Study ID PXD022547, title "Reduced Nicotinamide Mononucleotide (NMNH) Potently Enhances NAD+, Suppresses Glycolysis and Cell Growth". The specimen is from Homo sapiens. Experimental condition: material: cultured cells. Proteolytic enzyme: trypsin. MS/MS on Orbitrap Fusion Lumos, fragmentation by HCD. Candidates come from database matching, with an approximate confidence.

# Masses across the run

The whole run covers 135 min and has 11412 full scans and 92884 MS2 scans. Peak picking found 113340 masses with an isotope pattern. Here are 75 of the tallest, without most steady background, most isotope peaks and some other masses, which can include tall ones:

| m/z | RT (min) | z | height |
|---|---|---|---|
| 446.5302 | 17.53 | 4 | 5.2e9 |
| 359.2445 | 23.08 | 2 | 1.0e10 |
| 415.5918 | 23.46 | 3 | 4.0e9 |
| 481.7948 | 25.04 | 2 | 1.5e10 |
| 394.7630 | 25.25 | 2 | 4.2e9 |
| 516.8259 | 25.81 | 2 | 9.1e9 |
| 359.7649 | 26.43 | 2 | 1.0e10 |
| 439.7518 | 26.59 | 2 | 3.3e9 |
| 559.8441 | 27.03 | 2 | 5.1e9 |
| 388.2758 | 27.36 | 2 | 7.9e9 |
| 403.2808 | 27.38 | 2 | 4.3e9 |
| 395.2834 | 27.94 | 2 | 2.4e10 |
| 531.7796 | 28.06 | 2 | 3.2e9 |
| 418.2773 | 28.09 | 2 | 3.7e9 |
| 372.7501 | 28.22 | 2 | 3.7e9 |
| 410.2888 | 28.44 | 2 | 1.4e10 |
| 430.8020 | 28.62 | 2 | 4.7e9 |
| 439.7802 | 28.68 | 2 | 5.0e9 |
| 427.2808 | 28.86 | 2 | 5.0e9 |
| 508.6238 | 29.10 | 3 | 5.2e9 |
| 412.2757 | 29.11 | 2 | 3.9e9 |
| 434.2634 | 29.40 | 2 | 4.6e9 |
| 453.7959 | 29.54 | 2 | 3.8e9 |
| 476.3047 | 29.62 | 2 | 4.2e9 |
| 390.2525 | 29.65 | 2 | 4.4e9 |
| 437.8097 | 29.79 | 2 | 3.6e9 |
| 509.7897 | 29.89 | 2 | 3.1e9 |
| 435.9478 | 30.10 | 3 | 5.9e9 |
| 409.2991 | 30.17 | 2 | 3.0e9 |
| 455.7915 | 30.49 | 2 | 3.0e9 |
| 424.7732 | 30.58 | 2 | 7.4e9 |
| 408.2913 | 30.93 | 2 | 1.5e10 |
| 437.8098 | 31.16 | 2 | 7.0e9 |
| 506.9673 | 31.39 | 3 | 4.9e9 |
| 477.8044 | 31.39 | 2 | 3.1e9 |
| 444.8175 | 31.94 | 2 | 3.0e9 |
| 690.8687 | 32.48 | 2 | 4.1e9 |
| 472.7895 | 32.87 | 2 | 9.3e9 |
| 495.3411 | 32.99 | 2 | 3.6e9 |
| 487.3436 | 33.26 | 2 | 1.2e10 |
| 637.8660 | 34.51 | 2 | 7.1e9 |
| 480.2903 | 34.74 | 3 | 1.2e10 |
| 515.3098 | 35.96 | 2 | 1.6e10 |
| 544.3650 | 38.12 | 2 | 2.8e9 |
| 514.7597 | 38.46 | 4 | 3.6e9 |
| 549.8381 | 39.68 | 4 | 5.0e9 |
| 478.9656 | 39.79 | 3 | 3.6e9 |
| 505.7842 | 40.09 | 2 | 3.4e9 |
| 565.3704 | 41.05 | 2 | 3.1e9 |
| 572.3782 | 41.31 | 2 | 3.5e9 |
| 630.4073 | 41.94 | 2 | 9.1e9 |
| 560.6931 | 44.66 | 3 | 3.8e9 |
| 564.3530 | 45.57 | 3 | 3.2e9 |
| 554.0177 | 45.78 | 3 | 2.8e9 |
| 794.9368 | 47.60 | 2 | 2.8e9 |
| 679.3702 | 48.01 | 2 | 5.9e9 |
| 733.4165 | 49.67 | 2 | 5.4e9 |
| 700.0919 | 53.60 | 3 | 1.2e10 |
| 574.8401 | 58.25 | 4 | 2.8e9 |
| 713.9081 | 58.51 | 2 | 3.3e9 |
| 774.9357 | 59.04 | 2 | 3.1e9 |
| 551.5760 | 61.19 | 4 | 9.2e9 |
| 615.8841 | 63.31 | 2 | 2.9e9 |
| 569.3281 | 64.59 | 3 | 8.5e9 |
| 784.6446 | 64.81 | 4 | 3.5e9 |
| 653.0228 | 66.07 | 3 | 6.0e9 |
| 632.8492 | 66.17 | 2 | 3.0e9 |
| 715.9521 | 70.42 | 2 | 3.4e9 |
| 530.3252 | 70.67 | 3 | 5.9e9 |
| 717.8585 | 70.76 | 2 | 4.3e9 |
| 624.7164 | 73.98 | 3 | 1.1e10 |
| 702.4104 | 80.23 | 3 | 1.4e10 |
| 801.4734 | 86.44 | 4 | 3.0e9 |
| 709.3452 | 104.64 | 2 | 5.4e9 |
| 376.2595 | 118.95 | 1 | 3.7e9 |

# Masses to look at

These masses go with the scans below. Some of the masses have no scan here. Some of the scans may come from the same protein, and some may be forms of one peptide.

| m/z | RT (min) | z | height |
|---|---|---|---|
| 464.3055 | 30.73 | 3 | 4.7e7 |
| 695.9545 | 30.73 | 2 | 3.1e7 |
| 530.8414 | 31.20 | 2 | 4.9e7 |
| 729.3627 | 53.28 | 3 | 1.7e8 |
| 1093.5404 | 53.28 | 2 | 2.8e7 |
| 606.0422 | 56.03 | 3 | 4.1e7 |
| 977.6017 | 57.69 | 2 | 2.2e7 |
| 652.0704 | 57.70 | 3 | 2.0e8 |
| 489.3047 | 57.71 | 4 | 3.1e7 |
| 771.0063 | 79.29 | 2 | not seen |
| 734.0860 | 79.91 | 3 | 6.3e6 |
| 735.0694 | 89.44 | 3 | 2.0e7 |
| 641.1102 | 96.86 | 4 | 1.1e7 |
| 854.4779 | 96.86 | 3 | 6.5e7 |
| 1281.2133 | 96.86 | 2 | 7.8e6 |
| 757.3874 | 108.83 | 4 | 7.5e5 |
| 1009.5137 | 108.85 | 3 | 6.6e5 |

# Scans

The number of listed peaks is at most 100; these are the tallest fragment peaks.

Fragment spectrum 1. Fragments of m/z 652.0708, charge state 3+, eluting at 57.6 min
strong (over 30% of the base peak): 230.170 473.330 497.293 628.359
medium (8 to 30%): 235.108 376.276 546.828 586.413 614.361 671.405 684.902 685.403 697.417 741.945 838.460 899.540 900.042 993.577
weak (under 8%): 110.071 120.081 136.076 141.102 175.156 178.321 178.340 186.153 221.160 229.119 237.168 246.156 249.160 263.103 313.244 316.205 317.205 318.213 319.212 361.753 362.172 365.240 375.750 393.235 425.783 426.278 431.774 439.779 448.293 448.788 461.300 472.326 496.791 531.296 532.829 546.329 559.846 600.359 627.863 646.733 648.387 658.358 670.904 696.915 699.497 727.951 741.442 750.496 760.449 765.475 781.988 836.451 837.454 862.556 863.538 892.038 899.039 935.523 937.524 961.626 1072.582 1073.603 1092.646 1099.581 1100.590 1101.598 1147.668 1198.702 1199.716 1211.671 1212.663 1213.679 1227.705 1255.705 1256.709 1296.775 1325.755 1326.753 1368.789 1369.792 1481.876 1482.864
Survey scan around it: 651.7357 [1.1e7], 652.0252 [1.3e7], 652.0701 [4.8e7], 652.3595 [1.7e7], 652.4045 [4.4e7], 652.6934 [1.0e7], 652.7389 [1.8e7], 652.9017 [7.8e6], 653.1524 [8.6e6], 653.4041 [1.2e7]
Peptide: [TMT6plex]-YK[TMT6plex]QDVYLLPK[TMT6plex]
Probability: 99%
From: S-adenosylhomocysteine hydrolase-like protein 1 (AHCYL1, O43865) (or a close relative)
Ion assignments: {"376.276": "y1", "473.330": "y2", "237.168": "y2²⁺", "586.413": "y3", "699.497": "y4", "862.556": "y5", "961.626": "y6", "393.235": "b1", "750.496": "b2", "375.750": "b2²⁺", "439.779": "b3²⁺", "993.577": "b4", "497.293": "b4²⁺", "1092.646": "b5", "546.828": "b5²⁺", "1255.705": "b6", "628.359": "b6²⁺", "1368.789": "b7", "684.902": "b7²⁺", "1481.876": "b8", "741.442": "b8²⁺", "365.240": "a1", "136.076": "immonium Y", "230.170": "cleaved tag", "685.403": "b7²⁺ iso1", "741.945": "b8²⁺ iso1", "1256.709": "b6 iso1", "1369.792": "b7 iso1"}

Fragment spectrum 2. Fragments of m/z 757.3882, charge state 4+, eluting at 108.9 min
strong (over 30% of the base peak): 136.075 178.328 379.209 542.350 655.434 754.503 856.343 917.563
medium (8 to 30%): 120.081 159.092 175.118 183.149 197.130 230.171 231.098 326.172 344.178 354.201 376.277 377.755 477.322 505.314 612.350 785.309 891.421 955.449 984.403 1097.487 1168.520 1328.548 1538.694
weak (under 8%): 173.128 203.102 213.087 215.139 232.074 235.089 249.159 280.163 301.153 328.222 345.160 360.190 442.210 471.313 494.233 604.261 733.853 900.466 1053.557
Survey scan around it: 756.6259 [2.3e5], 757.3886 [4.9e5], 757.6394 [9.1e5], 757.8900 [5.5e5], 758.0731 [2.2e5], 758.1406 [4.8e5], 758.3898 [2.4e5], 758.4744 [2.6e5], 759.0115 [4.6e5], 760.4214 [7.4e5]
Peptide: [TMT6plex]-ALGAIVYITEIDPIC[Carbamidomethyl]ALQAC[Carbamidomethyl]MDGFR
Probability: 99%
From: S-adenosylhomocysteine hydrolase-like protein 1 (AHCYL1, O43865)
Ion assignments: {"175.118": "y1", "379.209": "y3", "494.233": "y4", "785.309": "y6", "856.343": "y7", "984.403": "y8", "1097.487": "y9", "1168.520": "y10", "1328.548": "y11", "1538.694": "y13", "471.313": "b3", "542.350": "b4", "655.434": "b5", "754.503": "b6", "917.563": "b7", "197.130": "IT-H2O internal", "203.102": "TE-CO internal", "213.087": "DP internal", "215.139": "IT internal", "231.098": "TE internal", "232.074": "C[Carbamidomethyl]A internal", "326.172": "IDP internal", "345.160": "IC[Carbamidomethyl]A internal", "442.210": "PIC[Carbamidomethyl]A internal", "120.081": "immonium F", "136.075": "immonium Y", "230.171": "cleaved tag"}

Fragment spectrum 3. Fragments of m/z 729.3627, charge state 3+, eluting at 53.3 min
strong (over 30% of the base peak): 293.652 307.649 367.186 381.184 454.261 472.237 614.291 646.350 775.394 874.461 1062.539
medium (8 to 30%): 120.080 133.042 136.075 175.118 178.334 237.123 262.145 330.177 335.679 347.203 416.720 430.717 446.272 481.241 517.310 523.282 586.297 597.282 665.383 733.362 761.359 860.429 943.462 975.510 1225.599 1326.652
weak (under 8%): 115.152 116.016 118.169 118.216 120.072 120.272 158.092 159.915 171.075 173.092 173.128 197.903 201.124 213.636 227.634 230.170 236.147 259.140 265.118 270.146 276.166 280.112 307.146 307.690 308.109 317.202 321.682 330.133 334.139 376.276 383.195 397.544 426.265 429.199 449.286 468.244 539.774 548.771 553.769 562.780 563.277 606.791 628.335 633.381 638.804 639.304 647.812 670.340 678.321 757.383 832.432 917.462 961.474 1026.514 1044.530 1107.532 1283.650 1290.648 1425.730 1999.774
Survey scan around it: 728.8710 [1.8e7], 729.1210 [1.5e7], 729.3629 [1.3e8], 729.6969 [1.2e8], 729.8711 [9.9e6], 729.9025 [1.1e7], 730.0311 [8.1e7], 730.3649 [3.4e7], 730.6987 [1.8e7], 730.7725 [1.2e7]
Peptide: [TMT6plex]-SHC[Carbamidomethyl]FVTYSTVEEAVATR
Probability: 99%
From: Apoptotic chromatin condensation inducer in the nucleus (ACIN1, Q9UKV3)
Ion assignments: {"175.118": "y1", "276.166": "y2", "347.203": "y3", "446.272": "y4", "517.310": "y5", "646.350": "y6", "775.394": "y7", "874.461": "y8", "975.510": "y9", "1062.539": "y10", "1225.599": "y11", "1326.652": "y12", "1425.730": "y13", "317.202": "b1", "454.261": "b2", "227.634": "b2²⁺", "614.291": "b3", "307.649": "b3²⁺", "761.359": "b4", "381.184": "b4²⁺", "860.429": "b5", "430.717": "b5²⁺", "961.474": "b6", "481.241": "b6²⁺", "158.092": "y1-NH3", "259.140": "y2-NH3", "330.177": "y3-NH3", "628.335": "y6-H2O", "757.383": "y7-H2O", "1044.530": "y10-H2O", "943.462": "b6-H2O", "472.237": "b6-H2O²⁺", "553.769": "b7-H2O²⁺", "597.282": "b8-H2O²⁺", "647.812": "b9-H2O²⁺", "426.265": "a2", "586.297": "a3", "733.362": "a4", "832.432": "a5", "173.092": "AT internal", "173.128": "VT-CO internal", "201.124": "VT internal", "237.123": "TY-CO internal", "265.118": "TY internal", "280.112": "C[Carbamidomethyl]F-CO internal", "308.109": "C[Carbamidomethyl]F internal", "429.199": "VEEA internal", "120.080": "immonium F", "133.042": "immonium C(cam)", "136.075": "immonium Y", "230.170": "cleaved tag"}

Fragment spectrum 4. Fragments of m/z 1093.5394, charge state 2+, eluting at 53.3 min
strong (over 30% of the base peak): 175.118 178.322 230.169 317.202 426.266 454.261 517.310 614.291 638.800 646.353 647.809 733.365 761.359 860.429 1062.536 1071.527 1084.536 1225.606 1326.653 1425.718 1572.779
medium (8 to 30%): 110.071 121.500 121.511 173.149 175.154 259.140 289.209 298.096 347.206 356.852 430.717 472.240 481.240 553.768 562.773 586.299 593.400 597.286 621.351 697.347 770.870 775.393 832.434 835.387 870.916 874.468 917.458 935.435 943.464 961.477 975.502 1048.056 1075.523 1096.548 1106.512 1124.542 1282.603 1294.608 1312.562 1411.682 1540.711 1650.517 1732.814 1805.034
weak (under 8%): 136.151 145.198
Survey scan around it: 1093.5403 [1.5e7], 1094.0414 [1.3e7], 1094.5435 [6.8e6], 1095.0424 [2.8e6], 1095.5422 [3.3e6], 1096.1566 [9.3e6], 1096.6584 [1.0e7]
Same neutral mass as scan 3, in a different charge state and at about the same time. Shared peaks include that scan's y6, y7, y8, y9, y10, y11, y12 and y13.
Peptide: [TMT6plex]-SHC[Carbamidomethyl]FVTYSTVEEAVATR
Probability: 99%
From: Apoptotic chromatin condensation inducer in the nucleus (ACIN1, Q9UKV3)
Ion assignments: {"175.118": "y1", "347.206": "y3", "517.310": "y5", "646.353": "y6", "775.393": "y7", "874.468": "y8", "975.502": "y9", "1062.536": "y10", "1225.606": "y11", "1326.653": "y12", "1425.718": "y13", "1572.779": "y14", "1732.814": "y15", "935.435": "y16²⁺", "317.202": "b1", "454.261": "b2", "614.291": "b3", "761.359": "b4", "860.429": "b5", "961.477": "b6", "1124.542": "b7", "1411.682": "b10", "1540.711": "b11", "770.870": "b11²⁺", "835.387": "b12²⁺", "870.916": "b13²⁺", "259.140": "y2-NH3", "943.464": "b6-H2O", "1106.512": "b7-H2O", "597.286": "b8-H2O²⁺", "1294.608": "b9-H2O", "647.809": "b9-H2O²⁺", "697.347": "b10-H2O²⁺", "289.209": "a1", "426.266": "a2", "586.299": "a3", "733.365": "a4", "832.434": "a5", "1096.548": "a7", "1084.536": "p-H2O²⁺", "298.096": "HC[Carbamidomethyl] internal", "110.071": "immonium H", "230.169": "cleaved tag"}

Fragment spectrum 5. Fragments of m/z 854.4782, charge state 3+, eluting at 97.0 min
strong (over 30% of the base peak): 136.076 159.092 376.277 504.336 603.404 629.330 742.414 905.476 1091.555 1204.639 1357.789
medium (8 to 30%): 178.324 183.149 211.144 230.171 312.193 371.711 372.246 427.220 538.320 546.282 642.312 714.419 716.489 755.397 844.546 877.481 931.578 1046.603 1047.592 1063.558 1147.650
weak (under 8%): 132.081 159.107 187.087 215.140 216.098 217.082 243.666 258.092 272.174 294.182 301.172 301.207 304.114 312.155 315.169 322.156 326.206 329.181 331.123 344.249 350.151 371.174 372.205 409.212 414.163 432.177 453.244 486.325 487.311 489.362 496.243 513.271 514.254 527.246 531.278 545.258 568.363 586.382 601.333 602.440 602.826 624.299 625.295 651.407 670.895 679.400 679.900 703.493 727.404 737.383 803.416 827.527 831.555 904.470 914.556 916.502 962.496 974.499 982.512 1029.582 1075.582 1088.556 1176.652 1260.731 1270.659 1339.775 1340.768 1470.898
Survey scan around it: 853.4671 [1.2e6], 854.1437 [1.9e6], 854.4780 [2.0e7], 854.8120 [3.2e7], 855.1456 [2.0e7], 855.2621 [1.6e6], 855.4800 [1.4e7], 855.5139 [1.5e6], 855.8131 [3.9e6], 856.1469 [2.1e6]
Peptide: [TMT6plex]-AAPC[Carbamidomethyl]IYWLPLTDSQIVQK[TMT6plex]
Probability: 99%
From: Apoptotic chromatin condensation inducer in the nucleus (ACIN1, Q9UKV3)
Ion assignments: {"376.277": "y1", "504.336": "y2", "603.404": "y3", "716.489": "y4", "844.546": "y5", "931.578": "y6", "1046.603": "y7", "1147.650": "y8", "1260.731": "y9", "1357.789": "y10", "679.400": "y10²⁺", "301.207": "b1", "372.246": "b2", "629.330": "b4", "742.414": "b5", "905.476": "b6", "1091.555": "b7", "1204.639": "b8", "486.325": "y2-H2O", "487.311": "y2-NH3", "586.382": "y3-NH3", "827.527": "y5-NH3", "914.556": "y6-NH3", "1029.582": "y7-NH3", "1339.775": "y10-H2O", "1340.768": "y10-NH3", "344.249": "a2", "601.333": "a4", "714.419": "a5", "877.481": "a6", "1063.558": "a7", "1176.652": "a8", "183.149": "LP-CO internal", "211.144": "LP internal", "215.140": "LT internal", "216.098": "SQ internal", "217.082": "TD internal", "258.092": "PC[Carbamidomethyl] internal", "294.182": "PLT-H2O internal", "304.114": "TDS internal", "312.193": "PLT internal", "322.156": "YW-CO internal", "329.181": "SQI internal", "331.123": "DSQ internal", "350.151": "YW internal", "371.174": "PC[Carbamidomethyl]I internal", "427.220": "PLTD internal", "514.254": "PLTDS internal", "642.312": "PLTDSQ internal", "136.076": "immonium Y", "159.092": "immonium W", "230.171": "cleaved tag", "679.900": "y10²⁺ iso1"}
Likely also present: [TMT6plex]-MLVDDIGDVTITNDGATILK[TMT6plex] (3+, m/z 854.81): y2 489.362, y4 703.493, b5 803.416, y6 831.555, b6 916.502, b8 1088.556

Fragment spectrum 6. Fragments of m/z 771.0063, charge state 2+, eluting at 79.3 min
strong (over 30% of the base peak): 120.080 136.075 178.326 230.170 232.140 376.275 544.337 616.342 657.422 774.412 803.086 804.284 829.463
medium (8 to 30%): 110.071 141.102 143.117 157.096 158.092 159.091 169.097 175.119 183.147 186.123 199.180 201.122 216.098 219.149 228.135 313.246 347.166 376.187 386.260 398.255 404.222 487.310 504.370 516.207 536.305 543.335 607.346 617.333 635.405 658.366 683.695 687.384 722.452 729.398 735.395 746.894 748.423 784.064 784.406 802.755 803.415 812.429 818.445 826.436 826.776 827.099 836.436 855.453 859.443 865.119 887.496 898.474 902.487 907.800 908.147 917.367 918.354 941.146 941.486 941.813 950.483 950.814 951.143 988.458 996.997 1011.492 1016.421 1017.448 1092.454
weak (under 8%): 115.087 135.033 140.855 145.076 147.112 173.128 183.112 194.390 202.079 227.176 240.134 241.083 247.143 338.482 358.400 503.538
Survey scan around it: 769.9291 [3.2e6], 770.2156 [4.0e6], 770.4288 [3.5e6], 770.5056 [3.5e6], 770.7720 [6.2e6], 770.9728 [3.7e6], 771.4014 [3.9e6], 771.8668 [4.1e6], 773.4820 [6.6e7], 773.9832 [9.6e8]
Peptide: no confident match

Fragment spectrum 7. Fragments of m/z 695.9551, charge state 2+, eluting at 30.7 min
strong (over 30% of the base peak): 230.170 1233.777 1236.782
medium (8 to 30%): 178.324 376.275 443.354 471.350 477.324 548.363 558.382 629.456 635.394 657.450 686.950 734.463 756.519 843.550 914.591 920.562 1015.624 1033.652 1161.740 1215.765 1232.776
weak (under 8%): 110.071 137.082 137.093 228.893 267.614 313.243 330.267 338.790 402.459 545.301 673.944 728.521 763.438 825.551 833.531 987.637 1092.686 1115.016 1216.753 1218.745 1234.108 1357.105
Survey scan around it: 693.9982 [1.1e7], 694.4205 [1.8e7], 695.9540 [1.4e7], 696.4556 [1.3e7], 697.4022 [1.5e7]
Peptide: K[TMT6plex]ISVVSATK[TMT6plex]
Probability: 85%
Close rivals: [TMT6plex]-KISVVSATK[TMT6plex] (confidence 15%)
From: Apoptotic chromatin condensation inducer in the nucleus (ACIN1, Q9UKV3)
Ion assignments for the first candidate: {"376.275": "y1", "477.324": "y2", "548.363": "y3", "635.394": "y4", "734.463": "y5", "833.531": "y6", "920.562": "y7", "1033.652": "y8", "471.350": "b2", "558.382": "b3", "657.450": "b4", "756.519": "b5", "843.550": "b6", "914.591": "b7", "330.267": "a1", "443.354": "a2", "629.456": "a4", "728.521": "a5", "686.950": "p-H2O²⁺", "230.170": "cleaved tag"}

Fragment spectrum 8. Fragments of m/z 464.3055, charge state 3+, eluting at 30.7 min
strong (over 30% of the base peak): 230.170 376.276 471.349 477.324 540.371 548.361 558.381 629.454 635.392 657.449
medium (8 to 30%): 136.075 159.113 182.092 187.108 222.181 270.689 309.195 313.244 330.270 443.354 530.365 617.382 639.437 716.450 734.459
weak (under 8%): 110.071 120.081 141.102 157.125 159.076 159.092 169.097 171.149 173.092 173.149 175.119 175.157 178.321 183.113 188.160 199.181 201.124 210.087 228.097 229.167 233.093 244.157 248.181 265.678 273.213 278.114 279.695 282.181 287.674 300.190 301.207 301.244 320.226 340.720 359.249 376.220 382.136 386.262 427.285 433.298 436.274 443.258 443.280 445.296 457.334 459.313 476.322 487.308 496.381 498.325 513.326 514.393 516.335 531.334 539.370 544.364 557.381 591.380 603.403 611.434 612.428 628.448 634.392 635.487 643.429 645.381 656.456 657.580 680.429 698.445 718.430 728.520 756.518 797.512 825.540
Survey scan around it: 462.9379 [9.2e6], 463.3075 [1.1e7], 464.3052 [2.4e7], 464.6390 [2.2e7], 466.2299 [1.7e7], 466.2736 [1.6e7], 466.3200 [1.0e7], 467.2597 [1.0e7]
The same neutral mass as scan 7, at another charge and at about the same time. Shared peaks include scan 7's b3, b4, b5, y1, y2, y3, y4 and y5.
Peptide: K[TMT6plex]ISVVSATK[TMT6plex]
Probability: 95%
From: Apoptotic chromatin condensation inducer in the nucleus (ACIN1, Q9UKV3)
Ion assignments: {"376.276": "y1", "477.324": "y2", "548.361": "y3", "635.392": "y4", "734.459": "y5", "471.349": "b2", "558.381": "b3", "279.695": "b3²⁺", "657.449": "b4", "756.518": "b5", "359.249": "y1-NH3", "459.313": "y2-H2O", "531.334": "y3-NH3", "265.678": "y3-H2O²⁺", "617.382": "y4-H2O", "309.195": "y4-H2O²⁺", "716.450": "y5-H2O", "540.371": "b3-H2O", "270.689": "b3-H2O²⁺", "639.437": "b4-H2O", "320.226": "b4-H2O²⁺", "825.540": "b6-H2O", "330.270": "a1", "443.354": "a2", "629.454": "a4", "728.520": "a5", "159.076": "SA internal", "159.113": "SV-CO internal", "169.097": "SV-H2O internal", "173.092": "AT internal", "183.113": "IS-H2O internal", "187.108": "SV internal", "201.124": "IS internal", "282.181": "ISV-H2O internal", "300.190": "ISV internal", "230.170": "cleaved tag"}

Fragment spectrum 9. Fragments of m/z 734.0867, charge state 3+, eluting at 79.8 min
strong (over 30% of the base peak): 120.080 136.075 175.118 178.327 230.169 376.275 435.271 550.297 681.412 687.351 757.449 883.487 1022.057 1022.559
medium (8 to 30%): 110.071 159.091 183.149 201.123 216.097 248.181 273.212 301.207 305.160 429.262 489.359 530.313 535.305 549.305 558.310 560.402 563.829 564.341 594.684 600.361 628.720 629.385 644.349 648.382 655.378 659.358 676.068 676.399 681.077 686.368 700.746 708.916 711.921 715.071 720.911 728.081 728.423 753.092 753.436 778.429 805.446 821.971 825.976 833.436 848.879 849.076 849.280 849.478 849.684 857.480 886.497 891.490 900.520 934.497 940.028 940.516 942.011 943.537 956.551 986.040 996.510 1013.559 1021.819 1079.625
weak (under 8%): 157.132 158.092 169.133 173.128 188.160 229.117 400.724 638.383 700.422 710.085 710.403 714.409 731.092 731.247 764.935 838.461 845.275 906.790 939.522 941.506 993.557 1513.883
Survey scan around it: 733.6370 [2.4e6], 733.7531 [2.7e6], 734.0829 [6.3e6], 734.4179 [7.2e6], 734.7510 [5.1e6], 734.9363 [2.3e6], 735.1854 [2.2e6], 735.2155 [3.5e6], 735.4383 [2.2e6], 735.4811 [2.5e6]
Peptide: [TMT6plex]-AQEEPPAK[TMT6plex]LLDDLFR
Probability: 99%
From: Apoptotic chromatin condensation inducer in the nucleus (ACIN1, Q9UKV3)
Ion assignments: {"175.118": "y1", "435.271": "y3", "550.297": "y4", "891.490": "y7", "708.916": "y10²⁺", "1513.883": "y11", "757.449": "y11²⁺", "821.971": "y12²⁺", "886.497": "y13²⁺", "301.207": "b1", "429.262": "b2", "558.310": "b3", "687.351": "b4", "655.378": "b8²⁺", "711.921": "b9²⁺", "825.976": "b11²⁺", "883.487": "b12²⁺", "940.028": "b13²⁺", "1013.559": "b14²⁺", "158.092": "y1-NH3", "305.160": "y2-NH3", "941.506": "y14-H2O²⁺", "942.011": "y14-NH3²⁺", "273.212": "a1", "530.313": "a3", "659.358": "a4", "728.081": "p-H2O³⁺", "120.080": "immonium F", "230.169": "cleaved tag"}

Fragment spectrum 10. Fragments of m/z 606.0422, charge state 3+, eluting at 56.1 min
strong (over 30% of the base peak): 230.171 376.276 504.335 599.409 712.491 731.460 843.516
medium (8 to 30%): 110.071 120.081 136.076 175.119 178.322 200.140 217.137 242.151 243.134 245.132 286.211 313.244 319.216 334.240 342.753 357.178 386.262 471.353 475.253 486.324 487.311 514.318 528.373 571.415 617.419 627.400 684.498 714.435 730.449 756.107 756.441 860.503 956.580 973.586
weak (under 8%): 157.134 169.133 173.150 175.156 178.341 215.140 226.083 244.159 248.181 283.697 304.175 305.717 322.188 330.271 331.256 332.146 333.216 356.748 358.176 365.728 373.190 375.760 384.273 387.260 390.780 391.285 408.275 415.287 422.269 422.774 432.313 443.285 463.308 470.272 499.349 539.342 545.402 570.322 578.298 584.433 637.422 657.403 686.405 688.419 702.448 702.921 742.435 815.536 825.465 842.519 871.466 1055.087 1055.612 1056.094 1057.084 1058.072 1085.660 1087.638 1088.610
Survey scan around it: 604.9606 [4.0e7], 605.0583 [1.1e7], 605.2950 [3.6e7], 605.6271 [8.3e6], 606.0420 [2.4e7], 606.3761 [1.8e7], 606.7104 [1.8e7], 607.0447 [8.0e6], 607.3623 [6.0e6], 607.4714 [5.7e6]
Peptide: LK[TMT6plex]GALMLENLQK[TMT6plex]
Probability: 99%
From: Apoptotic chromatin condensation inducer in the nucleus (ACIN1, Q9UKV3)
Ion assignments: {"376.276": "y1", "504.335": "y2", "617.419": "y3", "731.460": "y4", "860.503": "y5", "973.586": "y6", "471.353": "b2", "528.373": "b3", "599.409": "b4", "712.491": "b5", "356.748": "b5²⁺", "422.269": "b6²⁺", "1085.660": "b8", "486.324": "y2-H2O", "487.311": "y2-NH3", "244.159": "y2-NH3²⁺", "714.435": "y4-NH3", "571.415": "a4", "684.498": "a5", "215.140": "LE-CO internal", "217.137": "LM-CO internal", "242.151": "LQ internal", "243.134": "LE internal", "245.132": "LM internal", "357.178": "LEN internal", "373.190": "GALM internal", "415.287": "K[TMT6plex]G internal", "230.171": "cleaved tag"}

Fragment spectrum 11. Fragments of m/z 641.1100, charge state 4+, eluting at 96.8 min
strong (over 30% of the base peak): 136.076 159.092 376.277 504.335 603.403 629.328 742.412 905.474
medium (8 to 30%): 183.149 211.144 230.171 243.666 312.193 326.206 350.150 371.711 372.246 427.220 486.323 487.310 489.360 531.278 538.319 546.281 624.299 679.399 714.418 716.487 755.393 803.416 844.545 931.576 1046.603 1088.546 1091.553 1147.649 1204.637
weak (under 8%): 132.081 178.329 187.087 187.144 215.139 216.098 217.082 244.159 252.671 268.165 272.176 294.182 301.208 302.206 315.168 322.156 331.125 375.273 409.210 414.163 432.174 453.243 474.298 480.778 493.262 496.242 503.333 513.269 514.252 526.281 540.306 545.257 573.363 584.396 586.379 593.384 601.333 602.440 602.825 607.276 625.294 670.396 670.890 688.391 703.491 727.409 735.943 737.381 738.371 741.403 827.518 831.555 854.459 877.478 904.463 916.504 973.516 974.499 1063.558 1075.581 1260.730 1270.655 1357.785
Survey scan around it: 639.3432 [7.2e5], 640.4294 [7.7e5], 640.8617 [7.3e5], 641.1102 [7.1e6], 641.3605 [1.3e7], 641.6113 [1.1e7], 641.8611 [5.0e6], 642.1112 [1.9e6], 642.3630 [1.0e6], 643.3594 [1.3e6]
Same neutral mass as scan 5, at another charge and at about the same time. Shared peaks include scan 5's y4, y5, y6, y7, y8, y9, y10 and y10²⁺.
Peptide: [TMT6plex]-AAPC[Carbamidomethyl]IYWLPLTDSQIVQK[TMT6plex]
Probability: 99%
From: Apoptotic chromatin condensation inducer in the nucleus (ACIN1, Q9UKV3)
Ion assignments: {"376.277": "y1", "504.335": "y2", "252.671": "y2²⁺", "603.403": "y3", "302.206": "y3²⁺", "716.487": "y4", "844.545": "y5", "931.576": "y6", "1046.603": "y7", "1147.649": "y8", "1260.730": "y9", "1357.785": "y10", "679.399": "y10²⁺", "735.943": "y11²⁺", "301.208": "b1", "372.246": "b2", "629.328": "b4", "742.412": "b5", "905.474": "b6", "1091.553": "b7", "1204.637": "b8", "486.323": "y2-H2O", "487.310": "y2-NH3", "244.159": "y2-NH3²⁺", "586.379": "y3-NH3", "827.518": "y5-NH3", "670.396": "y10-H2O²⁺", "670.890": "y10-NH3²⁺", "601.333": "a4", "714.418": "a5", "877.478": "a6", "1063.558": "a7", "183.149": "LP-CO internal", "187.144": "LT-CO internal", "211.144": "LP internal", "215.139": "LT internal", "216.098": "SQ internal", "217.082": "TD internal", "294.182": "PLT-H2O internal", "312.193": "PLT internal", "322.156": "YW-CO internal", "331.125": "DSQ internal", "350.150": "YW internal", "427.220": "PLTD internal", "432.174": "TDSQ internal", "514.252": "PLTDS internal", "136.076": "immonium Y", "159.092": "immonium W", "230.171": "cleaved tag"}
Likely also present: [TMT6plex]-MLVDDIGDVTITNDGATILK[TMT6plex] (4+, m/z 641.36): b2 474.298, y2 489.360, b3 573.363, y3 602.440, b4 688.391, y4 703.491, b5 803.416, y6 831.555, b6 916.504, b8 1088.546

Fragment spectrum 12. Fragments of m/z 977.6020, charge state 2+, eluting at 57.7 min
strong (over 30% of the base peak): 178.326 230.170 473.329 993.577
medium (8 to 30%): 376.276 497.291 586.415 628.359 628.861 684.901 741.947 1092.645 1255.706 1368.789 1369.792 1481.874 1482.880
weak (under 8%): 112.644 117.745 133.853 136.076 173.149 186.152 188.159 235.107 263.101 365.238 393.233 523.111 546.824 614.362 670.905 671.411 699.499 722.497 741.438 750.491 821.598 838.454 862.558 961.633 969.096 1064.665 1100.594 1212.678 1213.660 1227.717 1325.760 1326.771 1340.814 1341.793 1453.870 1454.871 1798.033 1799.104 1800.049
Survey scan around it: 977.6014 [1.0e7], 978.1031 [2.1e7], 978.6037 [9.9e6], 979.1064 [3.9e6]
The same neutral mass as scan 1, in a different charge state and at about the same time. The peaks in common include scan 1's b8, b8²⁺, y1, y2, y3, y4, y5 and y6.
Peptide: [TMT6plex]-YK[TMT6plex]QDVYLLPK[TMT6plex]
Probability: 99%
From: S-adenosylhomocysteine hydrolase-like protein 1 (AHCYL1, O43865) (or a close relative)
Ion assignments: {"376.276": "y1", "473.329": "y2", "586.415": "y3", "699.499": "y4", "862.558": "y5", "961.633": "y6", "393.233": "b1", "750.491": "b2", "993.577": "b4", "1092.645": "b5", "546.824": "b5²⁺", "1255.706": "b6", "628.359": "b6²⁺", "1368.789": "b7", "684.901": "b7²⁺", "1481.874": "b8", "741.438": "b8²⁺", "365.238": "a1", "722.497": "a2", "1227.717": "a6", "969.096": "p-NH3²⁺", "136.076": "immonium Y", "230.170": "cleaved tag", "628.861": "b6²⁺ iso1", "1369.792": "b7 iso1", "1482.880": "b8 iso1"}

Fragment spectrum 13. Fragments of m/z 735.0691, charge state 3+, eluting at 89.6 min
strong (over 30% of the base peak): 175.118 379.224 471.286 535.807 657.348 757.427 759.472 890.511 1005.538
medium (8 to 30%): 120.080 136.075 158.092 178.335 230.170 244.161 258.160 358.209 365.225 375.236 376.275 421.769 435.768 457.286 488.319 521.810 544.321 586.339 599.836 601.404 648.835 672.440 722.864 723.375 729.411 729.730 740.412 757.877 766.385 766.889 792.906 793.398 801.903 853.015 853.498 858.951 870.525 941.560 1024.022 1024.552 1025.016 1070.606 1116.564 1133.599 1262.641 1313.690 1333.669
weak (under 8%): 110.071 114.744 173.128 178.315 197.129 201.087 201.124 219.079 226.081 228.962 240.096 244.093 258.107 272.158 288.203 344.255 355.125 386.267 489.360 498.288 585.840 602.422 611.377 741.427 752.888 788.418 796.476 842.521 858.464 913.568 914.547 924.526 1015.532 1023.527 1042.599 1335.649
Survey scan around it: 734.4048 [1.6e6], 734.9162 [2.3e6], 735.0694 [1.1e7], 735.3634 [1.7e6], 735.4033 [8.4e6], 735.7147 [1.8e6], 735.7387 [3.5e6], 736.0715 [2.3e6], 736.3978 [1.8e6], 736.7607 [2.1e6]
Peptide: [TMT6plex]-REIEIAEQDMSALISLR
Probability: 99%
From: S-adenosylhomocysteine hydrolase-like protein 1 (AHCYL1, O43865)
Ion assignments: {"175.118": "y1", "288.203": "y2", "375.236": "y3", "488.319": "y4", "601.404": "y5", "672.440": "y6", "759.472": "y7", "890.511": "y8", "1005.538": "y9", "1133.599": "y10", "1262.641": "y11", "1333.669": "y12", "386.267": "b1", "258.160": "b2²⁺", "379.224": "b4²⁺", "870.525": "b5", "435.768": "b5²⁺", "941.560": "b6", "471.286": "b6²⁺", "1070.606": "b7", "535.807": "b7²⁺", "599.836": "b8²⁺", "1313.690": "b9", "657.348": "b9²⁺", "722.864": "b10²⁺", "766.385": "b11²⁺", "801.903": "b12²⁺", "158.092": "y1-NH3", "358.209": "y3-NH3", "1116.564": "y10-NH3", "498.288": "b2-NH3", "611.377": "b3-NH3", "740.412": "b4-NH3", "853.498": "b5-NH3", "924.526": "b6-NH3", "648.835": "b9-NH3²⁺", "757.877": "b11-NH3²⁺", "792.906": "b12-H2O²⁺", "793.398": "b12-NH3²⁺", "913.568": "a6", "173.128": "IS-CO internal", "201.087": "AE internal", "201.124": "IS internal", "219.079": "MS internal", "240.096": "EQ-H2O internal", "244.093": "QD internal", "258.107": "EQ internal", "230.170": "cleaved tag", "766.889": "b11²⁺ iso1"}

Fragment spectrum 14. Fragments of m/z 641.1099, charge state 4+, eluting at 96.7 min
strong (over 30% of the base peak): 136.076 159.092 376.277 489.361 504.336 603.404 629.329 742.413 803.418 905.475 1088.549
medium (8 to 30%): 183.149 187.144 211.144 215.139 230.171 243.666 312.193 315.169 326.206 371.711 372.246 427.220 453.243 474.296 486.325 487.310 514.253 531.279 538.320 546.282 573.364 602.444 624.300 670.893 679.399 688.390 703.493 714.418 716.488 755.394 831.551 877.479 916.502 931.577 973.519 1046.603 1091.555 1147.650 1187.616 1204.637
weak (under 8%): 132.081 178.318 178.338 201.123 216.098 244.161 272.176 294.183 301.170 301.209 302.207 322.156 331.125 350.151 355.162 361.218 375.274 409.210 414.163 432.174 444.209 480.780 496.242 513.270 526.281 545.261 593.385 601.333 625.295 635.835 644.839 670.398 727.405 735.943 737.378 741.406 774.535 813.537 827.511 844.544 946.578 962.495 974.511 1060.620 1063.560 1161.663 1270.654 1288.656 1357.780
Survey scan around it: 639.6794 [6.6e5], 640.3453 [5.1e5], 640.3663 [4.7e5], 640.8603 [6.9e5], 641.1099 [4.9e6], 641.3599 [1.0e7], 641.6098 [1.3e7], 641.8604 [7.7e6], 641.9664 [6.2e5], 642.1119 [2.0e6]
The same precursor as scan 11 and at about the same time. The peaks in common include that scan's y4, y5, y6, y7, y8, y10, y10²⁺ and y11²⁺.
Peptide: [TMT6plex]-AAPC[Carbamidomethyl]IYWLPLTDSQIVQK[TMT6plex]
Probability: 99%
From: Apoptotic chromatin condensation inducer in the nucleus (ACIN1, Q9UKV3)
Ion assignments: {"376.277": "y1", "504.336": "y2", "603.404": "y3", "302.207": "y3²⁺", "716.488": "y4", "844.544": "y5", "931.577": "y6", "1046.603": "y7", "1147.650": "y8", "1357.780": "y10", "679.399": "y10²⁺", "735.943": "y11²⁺", "301.209": "b1", "372.246": "b2", "629.329": "b4", "742.413": "b5", "905.475": "b6", "1091.555": "b7", "1204.637": "b8", "486.325": "y2-H2O", "487.310": "y2-NH3", "244.161": "y2-NH3²⁺", "670.398": "y10-H2O²⁺", "670.893": "y10-NH3²⁺", "601.333": "a4", "714.418": "a5", "877.479": "a6", "1063.560": "a7", "183.149": "LP-CO internal", "187.144": "LT-CO internal", "211.144": "LP internal", "215.139": "LT internal", "216.098": "SQ internal", "294.183": "PLT-H2O internal", "312.193": "PLT internal", "322.156": "YW-CO internal", "331.125": "DSQ internal", "350.151": "YW internal", "427.220": "PLTD internal", "432.174": "TDSQ internal", "444.209": "DSQI internal", "514.253": "PLTDS internal", "136.076": "immonium Y", "159.092": "immonium W", "230.171": "cleaved tag"}
Likely also present: [TMT6plex]-MLVDDIGDVTITNDGATILK[TMT6plex] (4+, m/z 641.36): b2 474.296, y2 489.361, b3 573.364, y3 602.444, b4 688.390, y4 703.493, y5 774.535, b5 803.418, y6 831.551, b6 916.502, y7 946.578, b7 973.519, y8 1060.620, b8 1088.549, y9 1161.663, b9 1187.616

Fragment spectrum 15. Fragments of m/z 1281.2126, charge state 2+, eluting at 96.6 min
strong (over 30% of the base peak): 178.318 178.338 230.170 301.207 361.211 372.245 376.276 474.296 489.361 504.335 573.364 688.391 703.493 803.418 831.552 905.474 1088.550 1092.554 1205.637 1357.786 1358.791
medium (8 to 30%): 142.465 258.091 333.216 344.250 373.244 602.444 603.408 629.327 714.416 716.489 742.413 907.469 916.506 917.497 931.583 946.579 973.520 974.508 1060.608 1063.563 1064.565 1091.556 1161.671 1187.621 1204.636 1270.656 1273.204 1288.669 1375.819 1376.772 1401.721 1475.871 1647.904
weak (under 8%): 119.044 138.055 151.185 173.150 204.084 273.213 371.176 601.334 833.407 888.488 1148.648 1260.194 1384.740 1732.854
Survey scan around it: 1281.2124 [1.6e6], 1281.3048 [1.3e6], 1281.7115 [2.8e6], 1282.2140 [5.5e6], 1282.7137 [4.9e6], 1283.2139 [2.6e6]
The same neutral mass as scan 14, at another charge and at about the same time. Recurring here: that scan's b7, b8, y1, y2, y3, y4, y6 and y10.
Peptide: [TMT6plex]-AAPC[Carbamidomethyl]IYWLPLTDSQIVQK[TMT6plex]
Probability: 99%
From: Apoptotic chromatin condensation inducer in the nucleus (ACIN1, Q9UKV3)
Ion assignments: {"376.276": "y1", "504.335": "y2", "603.408": "y3", "716.489": "y4", "931.583": "y6", "1357.786": "y10", "301.207": "b1", "372.245": "b2", "629.327": "b4", "742.413": "b5", "905.474": "b6", "1091.556": "b7", "1204.636": "b8", "273.213": "a1", "344.250": "a2", "601.334": "a4", "714.416": "a5", "1063.563": "a7", "371.176": "PC[Carbamidomethyl]I internal", "833.407": "PC[Carbamidomethyl]IYWL internal", "230.170": "cleaved tag", "1064.565": "a7 iso1", "1092.554": "b7 iso1", "1358.791": "y10 iso1"}
Likely also present: [TMT6plex]-MLVDDIGDVTITNDGATILK[TMT6plex] (2+, m/z 1281.71): b2 474.296, y2 489.361, b3 573.364, y3 602.444, b4 688.391, y4 703.493, b5 803.418, y6 831.552, b6 916.506, y7 946.579, b7 973.520, b8 1088.550, y9 1161.671, b9 1187.621, b10 1288.669

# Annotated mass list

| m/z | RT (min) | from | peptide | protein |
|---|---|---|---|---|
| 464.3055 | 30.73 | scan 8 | K[TMT6plex]ISVVSATK[TMT6plex] | ACIN1 |
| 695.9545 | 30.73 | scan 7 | K[TMT6plex]ISVVSATK[TMT6plex] (site uncertain) | ACIN1 |
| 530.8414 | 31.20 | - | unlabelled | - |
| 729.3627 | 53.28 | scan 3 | [TMT6plex]-SHC[Carbamidomethyl]FVTYSTVEEAVATR | ACIN1 |
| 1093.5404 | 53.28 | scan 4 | [TMT6plex]-SHC[Carbamidomethyl]FVTYSTVEEAVATR | ACIN1 |
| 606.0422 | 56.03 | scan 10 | LK[TMT6plex]GALMLENLQK[TMT6plex] | ACIN1 |
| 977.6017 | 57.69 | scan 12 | [TMT6plex]-YK[TMT6plex]QDVYLLPK[TMT6plex] | AHCYL1 (or a close relative) |
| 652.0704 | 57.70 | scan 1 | [TMT6plex]-YK[TMT6plex]QDVYLLPK[TMT6plex] | AHCYL1 (or a close relative) |
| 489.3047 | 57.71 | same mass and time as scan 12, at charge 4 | [TMT6plex]-YK[TMT6plex]QDVYLLPK[TMT6plex] | AHCYL1 (or a close relative) |
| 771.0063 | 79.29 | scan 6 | unlabelled | - |
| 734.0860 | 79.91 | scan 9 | [TMT6plex]-AQEEPPAK[TMT6plex]LLDDLFR | ACIN1 |
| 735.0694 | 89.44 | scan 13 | [TMT6plex]-REIEIAEQDMSALISLR | AHCYL1 |
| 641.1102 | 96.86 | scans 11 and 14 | [TMT6plex]-AAPC[Carbamidomethyl]IYWLPLTDSQIVQK[TMT6plex] | ACIN1 |
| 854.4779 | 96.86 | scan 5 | [TMT6plex]-AAPC[Carbamidomethyl]IYWLPLTDSQIVQK[TMT6plex] | ACIN1 |
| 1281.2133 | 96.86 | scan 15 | [TMT6plex]-AAPC[Carbamidomethyl]IYWLPLTDSQIVQK[TMT6plex] | ACIN1 |
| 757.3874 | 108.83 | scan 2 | [TMT6plex]-ALGAIVYITEIDPIC[Carbamidomethyl]ALQAC[Carbamidomethyl]MDGFR | AHCYL1 |
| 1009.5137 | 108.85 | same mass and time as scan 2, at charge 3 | [TMT6plex]-ALGAIVYITEIDPIC[Carbamidomethyl]ALQAC[Carbamidomethyl]MDGFR | AHCYL1 |

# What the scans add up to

- Scans 1, 2, 12 and 13: 3 peptides of S-adenosylhomocysteine hydrolase-like protein 1 (AHCYL1, O43865). These scans cover residues 118-134, 332-356 and 477-486 of its 530 residues. 1 of the peptides could also come from a close relative.
- Scans 3, 4, 5, 7, 8, 9, 10, 11, 14 and 15: 5 peptides of Apoptotic chromatin condensation inducer in the nucleus (ACIN1, Q9UKV3). These scans cover residues 102-113, 823-831, 1050-1066, 1202-1216 and 1220-1237 of its 1341 residues.